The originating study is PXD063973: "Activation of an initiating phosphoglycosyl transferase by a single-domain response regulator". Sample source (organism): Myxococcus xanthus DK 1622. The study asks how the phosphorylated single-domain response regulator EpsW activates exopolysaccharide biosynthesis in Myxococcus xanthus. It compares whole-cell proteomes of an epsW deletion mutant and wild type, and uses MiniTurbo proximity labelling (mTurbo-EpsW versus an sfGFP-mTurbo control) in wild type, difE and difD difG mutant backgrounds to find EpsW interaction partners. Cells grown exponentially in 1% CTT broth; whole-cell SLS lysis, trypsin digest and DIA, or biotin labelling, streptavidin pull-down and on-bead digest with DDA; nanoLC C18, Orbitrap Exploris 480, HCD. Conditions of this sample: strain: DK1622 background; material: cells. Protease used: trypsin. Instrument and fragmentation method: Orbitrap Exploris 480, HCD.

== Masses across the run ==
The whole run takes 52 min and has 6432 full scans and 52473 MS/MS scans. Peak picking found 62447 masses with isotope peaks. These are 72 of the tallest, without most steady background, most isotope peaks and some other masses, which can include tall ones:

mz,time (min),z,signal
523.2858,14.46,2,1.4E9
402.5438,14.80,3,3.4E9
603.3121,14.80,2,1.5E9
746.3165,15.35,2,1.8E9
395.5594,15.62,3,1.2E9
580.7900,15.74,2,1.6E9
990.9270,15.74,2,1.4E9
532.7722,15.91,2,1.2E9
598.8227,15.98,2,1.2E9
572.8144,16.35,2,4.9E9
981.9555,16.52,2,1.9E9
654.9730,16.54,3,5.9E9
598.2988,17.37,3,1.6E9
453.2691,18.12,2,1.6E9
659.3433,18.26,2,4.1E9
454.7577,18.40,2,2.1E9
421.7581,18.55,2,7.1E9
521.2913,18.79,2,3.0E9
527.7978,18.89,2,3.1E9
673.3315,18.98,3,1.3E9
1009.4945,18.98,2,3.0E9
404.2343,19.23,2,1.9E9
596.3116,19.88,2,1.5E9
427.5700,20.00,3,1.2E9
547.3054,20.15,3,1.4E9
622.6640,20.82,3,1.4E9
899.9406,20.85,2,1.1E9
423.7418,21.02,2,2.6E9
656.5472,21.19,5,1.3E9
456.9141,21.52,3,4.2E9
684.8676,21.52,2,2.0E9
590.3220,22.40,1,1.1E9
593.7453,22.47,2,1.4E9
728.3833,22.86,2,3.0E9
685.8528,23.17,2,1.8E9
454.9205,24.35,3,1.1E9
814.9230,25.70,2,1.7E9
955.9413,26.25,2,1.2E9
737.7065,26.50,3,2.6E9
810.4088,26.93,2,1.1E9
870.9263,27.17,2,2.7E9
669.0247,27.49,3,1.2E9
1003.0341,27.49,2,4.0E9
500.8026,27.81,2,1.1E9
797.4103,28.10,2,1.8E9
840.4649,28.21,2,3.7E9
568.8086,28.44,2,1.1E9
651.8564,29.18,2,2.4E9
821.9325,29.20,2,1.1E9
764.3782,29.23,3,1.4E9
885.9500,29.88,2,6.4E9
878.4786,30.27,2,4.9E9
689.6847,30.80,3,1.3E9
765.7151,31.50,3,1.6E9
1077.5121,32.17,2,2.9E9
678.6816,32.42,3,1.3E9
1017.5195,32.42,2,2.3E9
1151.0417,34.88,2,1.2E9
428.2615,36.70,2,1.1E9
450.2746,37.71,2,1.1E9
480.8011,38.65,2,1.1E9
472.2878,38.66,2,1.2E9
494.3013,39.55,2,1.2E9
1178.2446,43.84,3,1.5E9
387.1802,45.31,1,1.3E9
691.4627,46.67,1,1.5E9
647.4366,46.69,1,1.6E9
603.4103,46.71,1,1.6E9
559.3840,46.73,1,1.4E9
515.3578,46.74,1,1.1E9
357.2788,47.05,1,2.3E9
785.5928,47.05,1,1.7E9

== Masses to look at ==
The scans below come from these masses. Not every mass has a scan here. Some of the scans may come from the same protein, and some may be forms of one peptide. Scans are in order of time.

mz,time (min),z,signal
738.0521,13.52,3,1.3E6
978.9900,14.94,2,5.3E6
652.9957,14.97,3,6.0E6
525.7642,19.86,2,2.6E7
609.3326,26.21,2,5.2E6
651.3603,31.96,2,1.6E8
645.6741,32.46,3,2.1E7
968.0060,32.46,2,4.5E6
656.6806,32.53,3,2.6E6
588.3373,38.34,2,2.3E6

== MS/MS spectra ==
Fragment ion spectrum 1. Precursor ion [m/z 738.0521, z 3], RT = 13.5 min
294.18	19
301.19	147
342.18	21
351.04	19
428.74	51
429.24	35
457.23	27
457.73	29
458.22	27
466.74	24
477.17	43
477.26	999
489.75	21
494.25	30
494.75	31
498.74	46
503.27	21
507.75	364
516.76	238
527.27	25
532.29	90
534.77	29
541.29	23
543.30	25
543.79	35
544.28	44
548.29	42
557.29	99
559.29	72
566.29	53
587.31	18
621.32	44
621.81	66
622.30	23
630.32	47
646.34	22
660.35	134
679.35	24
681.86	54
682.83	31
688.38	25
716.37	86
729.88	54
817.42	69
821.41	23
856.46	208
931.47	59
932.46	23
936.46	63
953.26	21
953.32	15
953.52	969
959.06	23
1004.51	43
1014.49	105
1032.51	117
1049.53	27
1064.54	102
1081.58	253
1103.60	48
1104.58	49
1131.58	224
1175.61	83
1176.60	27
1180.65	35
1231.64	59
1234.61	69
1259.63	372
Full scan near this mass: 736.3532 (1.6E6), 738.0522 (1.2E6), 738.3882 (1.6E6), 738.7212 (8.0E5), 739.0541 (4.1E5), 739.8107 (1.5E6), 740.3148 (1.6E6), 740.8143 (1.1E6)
Leading candidate: VRGSGSTATNTVQPPVTGGAAQR
Assignment confidence: highly likely
Source protein: DUF676 domain-containing protein (MXAN_3283, Q1D791)
Peak assignments: PPV internal = 294.18; y9 2+ = 428.74; b10-H2O 2+ = 457.23; b10-H2O 2+ isotope = 457.73; y10 2+ = 477.26; b11-H2O 2+ = 507.75; b11 2+ = 516.76; y11-H2O 2+ = 532.29; y11 2+ = 541.29; b6 = 544.28; b12-H2O 2+ = 557.29; y6 = 559.29; b12 2+ = 566.29; b13-H2O 2+ = 621.32; b13-NH3 2+ = 621.81; b13 2+ = 630.32; y7 = 660.35; a8 = 688.38; b8 = 716.37; b9 = 817.42; y9 = 856.46; y10 = 953.52; a11 = 1004.51; b11-H2O = 1014.49; b11 = 1032.51; y11-NH3 = 1064.54; y11 = 1081.58; b12 = 1131.58; y12 = 1180.65; a13 = 1231.64; b13 = 1259.63
Likely co-fragmented peptide: LKGQIDAYSAQPGK, charge 2, m/z 738.40; its peaks: y3 = 301.19; y4 = 429.24; y6 = 587.31; y10 = 1049.53; b11 = 1175.61; y12 = 1234.61

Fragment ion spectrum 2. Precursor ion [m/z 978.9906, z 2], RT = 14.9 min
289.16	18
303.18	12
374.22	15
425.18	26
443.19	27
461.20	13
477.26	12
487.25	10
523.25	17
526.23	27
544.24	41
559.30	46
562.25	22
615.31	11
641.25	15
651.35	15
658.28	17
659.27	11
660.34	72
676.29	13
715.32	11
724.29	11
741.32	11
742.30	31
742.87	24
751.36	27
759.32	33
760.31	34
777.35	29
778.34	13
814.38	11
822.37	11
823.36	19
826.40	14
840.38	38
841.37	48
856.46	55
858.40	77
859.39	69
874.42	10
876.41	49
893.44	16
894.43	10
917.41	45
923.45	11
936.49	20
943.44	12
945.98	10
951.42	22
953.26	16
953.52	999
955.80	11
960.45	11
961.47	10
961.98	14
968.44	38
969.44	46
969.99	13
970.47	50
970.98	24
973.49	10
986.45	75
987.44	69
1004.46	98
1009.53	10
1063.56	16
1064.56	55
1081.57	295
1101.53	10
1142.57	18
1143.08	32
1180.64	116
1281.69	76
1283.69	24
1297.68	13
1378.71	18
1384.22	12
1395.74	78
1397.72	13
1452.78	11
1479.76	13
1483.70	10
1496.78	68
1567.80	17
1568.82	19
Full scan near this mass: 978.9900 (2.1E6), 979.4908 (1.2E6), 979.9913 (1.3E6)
Relative to scan 1, the neutral mass is about 255.17 Da lighter. Recurring here: that scan's y6, y7, y9, y10, y10 2+, y11 and y12. Moved by the same mass: scan 1's b8 to 461.20 (b6 here), b9 to 562.25 (b7 here), b11 to 777.35 (b9 here), b12 to 876.41 (b10 here), b13 to 1004.46 (b11 here).
Leading candidate: GSGSTATNTVQPPVTGGAAQR
Assignment confidence: almost certain
Source protein: DUF676 domain-containing protein (MXAN_3283, Q1D791)
Peak assignments: y2 = 303.18; y3 = 374.22; b6-H2O = 443.19; b6 = 461.20; y10 2+ = 477.26; b7-H2O = 544.24; y6 = 559.30; b7 = 562.25; b8-H2O = 658.28; b8-NH3 = 659.27; y7 = 660.34; b8 = 676.29; b9-H2O = 759.32; b9-NH3 = 760.31; b9 = 777.35; y9 = 856.46; b10-H2O = 858.40; b10-NH3 = 859.39; b10 = 876.41; y10-NH3 = 936.49; y10 = 953.52; p-H2O 2+ = 969.99; p-NH3 2+ = 970.47; b11-H2O = 986.45; b11-NH3 = 987.44; b11 = 1004.46; y11-H2O = 1063.56; y11-NH3 = 1064.56; y11 = 1081.57; b12 = 1101.53; y12 = 1180.64; y13 = 1281.69; y14-NH3 = 1378.71; y14 = 1395.74; y15-NH3 = 1479.76; y15 = 1496.78; y16 = 1567.80; y16 isotope = 1568.82

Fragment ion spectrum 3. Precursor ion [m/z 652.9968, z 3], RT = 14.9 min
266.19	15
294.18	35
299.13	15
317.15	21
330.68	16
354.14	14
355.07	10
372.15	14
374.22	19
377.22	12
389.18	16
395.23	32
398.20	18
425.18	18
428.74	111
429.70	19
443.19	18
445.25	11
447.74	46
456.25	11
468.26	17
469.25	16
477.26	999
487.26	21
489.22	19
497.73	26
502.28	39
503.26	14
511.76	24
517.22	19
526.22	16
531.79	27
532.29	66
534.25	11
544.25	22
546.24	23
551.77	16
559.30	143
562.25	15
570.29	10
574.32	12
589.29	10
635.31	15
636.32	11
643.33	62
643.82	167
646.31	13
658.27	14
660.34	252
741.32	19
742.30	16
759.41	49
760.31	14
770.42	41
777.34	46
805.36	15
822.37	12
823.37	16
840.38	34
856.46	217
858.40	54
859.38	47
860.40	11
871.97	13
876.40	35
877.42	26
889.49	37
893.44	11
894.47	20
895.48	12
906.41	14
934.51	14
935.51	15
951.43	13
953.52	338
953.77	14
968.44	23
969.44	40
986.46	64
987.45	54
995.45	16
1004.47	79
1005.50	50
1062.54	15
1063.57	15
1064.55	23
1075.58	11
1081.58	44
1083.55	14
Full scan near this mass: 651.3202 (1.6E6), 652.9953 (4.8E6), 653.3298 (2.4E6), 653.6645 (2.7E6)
The same neutral mass as scan 2, in a different charge state and at about the same time. Shared peaks include that scan's b11, y3, y6, y7, y9, y10, y10 2+ and y11.
Leading candidate: GSGSTATNTVQPPVTGGAAQR
Assignment confidence: almost certain
Source protein: DUF676 domain-containing protein (MXAN_3283, Q1D791)
Peak assignments: PPV internal = 294.18; TNT-H2O internal = 299.13; TNT internal = 317.15; y7 2+ = 330.68; b5-H2O = 372.15; y3 = 374.22; PPVT internal = 395.23; y9 2+ = 428.74; b6-H2O = 443.19; y4 = 445.25; y10-H2O 2+ = 468.26; y10 2+ = 477.26; y5 = 502.28; y11-H2O 2+ = 532.29; y6 = 559.30; b7 = 562.25; y7 = 660.34; y8 = 759.41; b9-NH3 = 760.31; b9 = 777.34; y9 = 856.46; b10-H2O = 858.40; b10-NH3 = 859.38; b10 = 876.40; y10-H2O = 935.51; y10 = 953.52; b11-H2O = 986.46; b11-NH3 = 987.45; b11 = 1004.47; y11-H2O = 1063.57; y11-NH3 = 1064.55; y11 = 1081.58

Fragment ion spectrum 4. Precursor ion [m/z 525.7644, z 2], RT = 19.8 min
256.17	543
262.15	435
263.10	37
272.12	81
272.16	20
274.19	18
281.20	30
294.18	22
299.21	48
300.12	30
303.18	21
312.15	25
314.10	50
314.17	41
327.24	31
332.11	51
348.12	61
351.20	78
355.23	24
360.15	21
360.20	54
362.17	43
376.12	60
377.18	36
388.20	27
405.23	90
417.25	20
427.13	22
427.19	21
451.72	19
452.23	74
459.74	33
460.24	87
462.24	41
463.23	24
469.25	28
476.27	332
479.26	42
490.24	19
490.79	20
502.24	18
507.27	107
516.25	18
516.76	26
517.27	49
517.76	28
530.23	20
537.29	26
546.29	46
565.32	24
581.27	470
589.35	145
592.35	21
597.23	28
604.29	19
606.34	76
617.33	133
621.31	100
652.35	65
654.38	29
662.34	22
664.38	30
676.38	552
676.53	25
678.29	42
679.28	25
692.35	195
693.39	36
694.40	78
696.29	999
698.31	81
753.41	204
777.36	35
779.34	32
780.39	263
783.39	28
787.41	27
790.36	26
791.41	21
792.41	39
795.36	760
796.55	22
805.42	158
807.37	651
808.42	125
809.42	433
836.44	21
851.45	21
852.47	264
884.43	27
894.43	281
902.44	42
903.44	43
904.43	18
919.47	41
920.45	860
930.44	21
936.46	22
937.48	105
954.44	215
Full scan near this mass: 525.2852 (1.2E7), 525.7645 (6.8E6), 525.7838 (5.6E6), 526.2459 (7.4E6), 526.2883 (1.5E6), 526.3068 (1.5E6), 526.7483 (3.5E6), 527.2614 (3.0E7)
Leading candidate: GVVVDGFDSR
Assignment confidence: almost certain
Source protein: DUF676 domain-containing protein (MXAN_3283, Q1D791)
Peak assignments: b3 = 256.17; y2 = 262.15; VDG internal = 272.12; VVD internal = 314.17; a4 = 327.24; b4 = 355.23; y3-NH3 = 360.15; y3 = 377.18; p-H2O 2+ = 516.76; y5 = 581.27; y6-H2O = 678.29; y6 = 696.29; y7-H2O = 777.36; y7 = 795.36; y8 = 894.43
Likely co-fragmented peptide: LQDTIQGFK, charge 2, m/z 525.29; its peaks: y2 = 294.18; y3 = 351.20; y4 = 479.26; y5 = 592.35; y6 = 693.39; y7 = 808.42

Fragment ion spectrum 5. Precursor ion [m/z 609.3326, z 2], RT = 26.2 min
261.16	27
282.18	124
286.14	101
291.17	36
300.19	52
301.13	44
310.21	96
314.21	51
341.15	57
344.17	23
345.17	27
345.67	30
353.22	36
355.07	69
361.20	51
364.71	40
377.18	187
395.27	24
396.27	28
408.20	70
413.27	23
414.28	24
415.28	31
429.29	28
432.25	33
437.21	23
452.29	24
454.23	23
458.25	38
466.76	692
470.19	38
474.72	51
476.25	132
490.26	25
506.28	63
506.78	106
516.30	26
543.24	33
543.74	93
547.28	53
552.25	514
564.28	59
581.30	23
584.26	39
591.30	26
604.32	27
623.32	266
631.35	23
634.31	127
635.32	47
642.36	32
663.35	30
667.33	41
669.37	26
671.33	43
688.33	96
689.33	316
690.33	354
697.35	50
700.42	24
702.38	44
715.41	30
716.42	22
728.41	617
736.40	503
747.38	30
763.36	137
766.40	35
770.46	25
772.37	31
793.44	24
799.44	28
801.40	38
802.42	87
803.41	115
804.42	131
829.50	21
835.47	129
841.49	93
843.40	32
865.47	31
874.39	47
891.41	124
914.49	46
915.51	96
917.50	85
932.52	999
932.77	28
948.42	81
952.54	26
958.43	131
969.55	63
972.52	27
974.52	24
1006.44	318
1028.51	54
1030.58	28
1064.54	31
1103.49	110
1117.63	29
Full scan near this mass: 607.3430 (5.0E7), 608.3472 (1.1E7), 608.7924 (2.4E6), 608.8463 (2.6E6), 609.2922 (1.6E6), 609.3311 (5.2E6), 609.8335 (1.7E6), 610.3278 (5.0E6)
Leading candidate: DAVPVIFGQGSK
Assignment confidence: highly likely
Source protein: DUF676 domain-containing protein (MXAN_3283, Q1D791)
Peak assignments: b3 = 286.14; y3 = 291.17; PVI internal = 310.21; y9-NH3 2+ = 458.25; y9 2+ = 466.76; y5 = 476.25; y6 = 623.32; y7 = 736.40; b8 = 799.44; y8 = 835.47; y9 = 932.52

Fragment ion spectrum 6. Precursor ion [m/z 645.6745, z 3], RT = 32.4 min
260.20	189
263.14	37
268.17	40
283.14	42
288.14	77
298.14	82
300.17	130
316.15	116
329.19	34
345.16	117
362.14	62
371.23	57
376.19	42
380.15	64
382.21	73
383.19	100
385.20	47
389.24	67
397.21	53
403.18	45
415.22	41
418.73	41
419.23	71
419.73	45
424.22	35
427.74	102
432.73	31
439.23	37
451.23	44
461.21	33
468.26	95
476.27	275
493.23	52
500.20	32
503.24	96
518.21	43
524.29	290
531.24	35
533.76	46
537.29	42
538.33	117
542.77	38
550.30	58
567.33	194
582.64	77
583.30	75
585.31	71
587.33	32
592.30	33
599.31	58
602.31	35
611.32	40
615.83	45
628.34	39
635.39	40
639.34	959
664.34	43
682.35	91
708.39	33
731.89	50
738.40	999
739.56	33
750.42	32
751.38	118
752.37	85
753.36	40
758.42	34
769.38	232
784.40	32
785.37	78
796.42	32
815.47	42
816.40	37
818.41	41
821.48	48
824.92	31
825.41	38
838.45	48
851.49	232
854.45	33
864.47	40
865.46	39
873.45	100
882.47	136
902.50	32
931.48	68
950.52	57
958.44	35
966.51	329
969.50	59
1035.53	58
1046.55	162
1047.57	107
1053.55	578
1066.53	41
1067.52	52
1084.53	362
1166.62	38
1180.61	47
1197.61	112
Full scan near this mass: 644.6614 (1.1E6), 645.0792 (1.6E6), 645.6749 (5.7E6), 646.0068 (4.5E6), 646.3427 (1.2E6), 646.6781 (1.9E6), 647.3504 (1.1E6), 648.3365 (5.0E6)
Leading candidate: GKNPAVDSLSDIVYSELK
Assignment confidence: almost certain
Source protein: DUF676 domain-containing protein (MXAN_3283, Q1D791)
Peak assignments: y2 = 260.20; VY internal = 263.14; PAV internal = 268.17; b3-NH3 = 283.14; DSL-H2O internal = 298.14; b3 = 300.17; DSL internal = 316.15; YSE-H2O internal = 362.14; y3-H2O = 371.23; b8-H2O 2+ = 376.19; YSE internal = 380.15; NPAV internal = 382.21; PAVD internal = 383.19; b8 2+ = 385.20; y3 = 389.24; DSLS internal = 403.18; VDSL internal = 415.22; b9-H2O 2+ = 432.73; b5-NH3 = 451.23; b5 = 468.26; y4 = 476.27; YSEL internal = 493.23; b11-H2O 2+ = 533.76; b11 2+ = 542.77; b6-NH3 = 550.30; b6 = 567.33; b12 2+ = 599.31; y5 = 639.34; b7-H2O = 664.34; b7 = 682.35; y6 = 738.40; b8-H2O = 751.38; b8 = 769.38; y7 = 851.49; b9-H2O = 864.47; b9 = 882.47; y8 = 966.51; b10 = 969.50; y9-H2O = 1035.53; y9 = 1053.55; b11 = 1084.53; y10 = 1166.62; b12 = 1197.61

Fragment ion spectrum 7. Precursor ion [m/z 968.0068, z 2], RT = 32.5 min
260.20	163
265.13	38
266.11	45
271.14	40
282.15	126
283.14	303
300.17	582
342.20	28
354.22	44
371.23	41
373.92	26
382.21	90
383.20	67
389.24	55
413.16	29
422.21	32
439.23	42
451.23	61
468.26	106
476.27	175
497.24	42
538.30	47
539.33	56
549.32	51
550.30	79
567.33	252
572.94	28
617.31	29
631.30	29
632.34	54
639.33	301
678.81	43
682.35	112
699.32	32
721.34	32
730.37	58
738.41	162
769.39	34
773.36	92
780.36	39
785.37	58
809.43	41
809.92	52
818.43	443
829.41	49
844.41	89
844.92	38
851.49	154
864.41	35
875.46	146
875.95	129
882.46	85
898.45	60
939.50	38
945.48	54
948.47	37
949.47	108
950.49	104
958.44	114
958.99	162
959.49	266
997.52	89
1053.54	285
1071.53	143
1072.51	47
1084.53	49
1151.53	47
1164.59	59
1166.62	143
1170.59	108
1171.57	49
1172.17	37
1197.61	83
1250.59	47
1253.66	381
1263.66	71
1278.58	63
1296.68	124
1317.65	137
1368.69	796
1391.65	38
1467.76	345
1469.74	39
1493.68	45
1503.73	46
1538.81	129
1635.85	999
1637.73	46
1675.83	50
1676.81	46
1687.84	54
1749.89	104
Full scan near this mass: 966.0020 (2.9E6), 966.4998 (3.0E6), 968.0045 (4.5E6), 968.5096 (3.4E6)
Same neutral mass as scan 6, in a different charge state and at about the same time. Shared peaks include scan 6's y2, y3, y4, y5, y6, y7, y9 and y10.
Leading candidate: GKNPAVDSLSDIVYSELK
Assignment confidence: almost certain
Source protein: DUF676 domain-containing protein (MXAN_3283, Q1D791)
Peak assignments: y2 = 260.20; b3-H2O = 282.15; b3-NH3 = 283.14; b3 = 300.17; y3-H2O = 371.23; NPAV internal = 382.21; PAVD internal = 383.20; y3 = 389.24; b5-NH3 = 451.23; b5 = 468.26; y4 = 476.27; a6 = 539.33; b6-H2O = 549.32; b6-NH3 = 550.30; b6 = 567.33; y5 = 639.33; b7 = 682.35; b14 2+ = 730.37; y6 = 738.41; b8 = 769.39; y15-H2O 2+ = 809.43; y15-NH3 2+ = 809.92; y15 2+ = 818.43; b16-H2O 2+ = 829.41; y7 = 851.49; b9 = 882.46; y17 2+ = 939.50; p-H2O 2+ = 958.99; p-NH3 2+ = 959.49; y9 = 1053.54; b11 = 1084.53; y10 = 1166.62; b12 = 1197.61; y11 = 1253.66; b13 = 1296.68; y12 = 1368.69; y13 = 1467.76; y14 = 1538.81; y15 = 1635.85; b16 = 1675.83; y16 = 1749.89

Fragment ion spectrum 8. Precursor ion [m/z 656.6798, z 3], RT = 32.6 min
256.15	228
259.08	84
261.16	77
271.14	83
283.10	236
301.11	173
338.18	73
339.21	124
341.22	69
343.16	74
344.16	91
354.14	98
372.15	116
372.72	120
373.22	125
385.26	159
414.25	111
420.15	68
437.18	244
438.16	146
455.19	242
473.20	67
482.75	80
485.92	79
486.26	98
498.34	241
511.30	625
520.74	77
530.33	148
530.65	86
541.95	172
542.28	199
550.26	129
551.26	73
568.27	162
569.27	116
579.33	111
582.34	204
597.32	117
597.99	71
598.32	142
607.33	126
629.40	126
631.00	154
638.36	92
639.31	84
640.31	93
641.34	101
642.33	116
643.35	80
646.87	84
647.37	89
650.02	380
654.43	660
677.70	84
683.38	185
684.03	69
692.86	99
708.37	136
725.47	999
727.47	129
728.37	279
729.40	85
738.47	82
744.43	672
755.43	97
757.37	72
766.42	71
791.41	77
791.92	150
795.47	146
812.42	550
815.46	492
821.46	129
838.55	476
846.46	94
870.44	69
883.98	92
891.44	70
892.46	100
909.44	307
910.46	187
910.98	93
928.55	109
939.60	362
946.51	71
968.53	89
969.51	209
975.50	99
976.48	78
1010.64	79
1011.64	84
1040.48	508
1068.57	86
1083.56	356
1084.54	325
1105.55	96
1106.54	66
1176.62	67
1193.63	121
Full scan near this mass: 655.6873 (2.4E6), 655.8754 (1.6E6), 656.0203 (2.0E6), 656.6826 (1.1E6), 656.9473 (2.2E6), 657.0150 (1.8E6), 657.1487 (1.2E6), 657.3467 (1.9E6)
Leading candidate: AIGVHN(deam)ATSGMLADVIQAAK
Assignment confidence: about even
Competing matches: AIGVHN(deam)ATSGMIADVIQAAK - about even
These differ only by I and L, which have the same mass.
Source protein: DUF676 domain-containing protein (MXAN_3283, Q1D791)
Peak assignments under the best match: b4 = 341.22; y7 2+ = 372.72; b11 2+ = 520.74; y5 = 530.33; y6 = 629.40; y7 = 744.43; y8 = 815.46; b10-H2O = 891.44; y18 2+ = 892.46; b10 = 909.44; y9 = 928.55; b11 = 1040.48

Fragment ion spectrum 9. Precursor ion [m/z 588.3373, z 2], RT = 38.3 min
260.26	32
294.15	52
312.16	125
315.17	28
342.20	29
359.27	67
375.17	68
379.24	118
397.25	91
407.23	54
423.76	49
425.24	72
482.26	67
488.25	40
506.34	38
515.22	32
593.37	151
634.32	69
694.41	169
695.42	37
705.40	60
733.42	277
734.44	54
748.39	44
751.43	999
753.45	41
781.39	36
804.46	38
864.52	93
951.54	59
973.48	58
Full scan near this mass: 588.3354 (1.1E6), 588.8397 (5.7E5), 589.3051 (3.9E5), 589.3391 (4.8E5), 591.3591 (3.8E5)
Leading candidate: (pyro)-QLSLGTSFLVK
Assignment confidence: almost certain
Source protein: DUF481 domain-containing protein (MXAN_6090, Q1CZE8)
Peak assignments: b3-H2O = 294.15; b3 = 312.16; y3 = 359.27; a4 = 397.25; b4-H2O = 407.23; y8-H2O 2+ = 423.76; b4 = 425.24; b5 = 482.26; y4 = 506.34; y5 = 593.37; y6 = 694.41; y7-H2O = 733.42; y7 = 751.43; y8 = 864.52; y9 = 951.54

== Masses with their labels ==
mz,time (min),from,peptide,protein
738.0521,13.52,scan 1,VRGSGSTATNTVQPPVTGGAAQR,DUF676 domain-containing protein (Q1D791)
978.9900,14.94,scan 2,GSGSTATNTVQPPVTGGAAQR,DUF676 domain-containing protein (Q1D791)
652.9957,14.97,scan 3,GSGSTATNTVQPPVTGGAAQR,DUF676 domain-containing protein (Q1D791)
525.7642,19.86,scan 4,GVVVDGFDSR,DUF676 domain-containing protein (Q1D791)
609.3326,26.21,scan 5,DAVPVIFGQGSK,DUF676 domain-containing protein (Q1D791)
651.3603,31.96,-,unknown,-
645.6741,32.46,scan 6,GKNPAVDSLSDIVYSELK,DUF676 domain-containing protein (Q1D791)
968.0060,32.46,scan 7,GKNPAVDSLSDIVYSELK,DUF676 domain-containing protein (Q1D791)
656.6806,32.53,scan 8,AIGVHN(deam)ATSGMLADVIQAAK (I or L uncertain),DUF676 domain-containing protein (Q1D791)
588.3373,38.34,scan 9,(pyro)-QLSLGTSFLVK,DUF481 domain-containing protein (Q1CZE8)

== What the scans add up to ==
- Scans 1, 2, 3, 4, 5, 6, 7 and 8: 6 peptides of DUF676 domain-containing protein (MXAN_3283, Q1D791). These scans cover residues 22-54, 140-159, 165-182 and 254-265 of its 316 residues.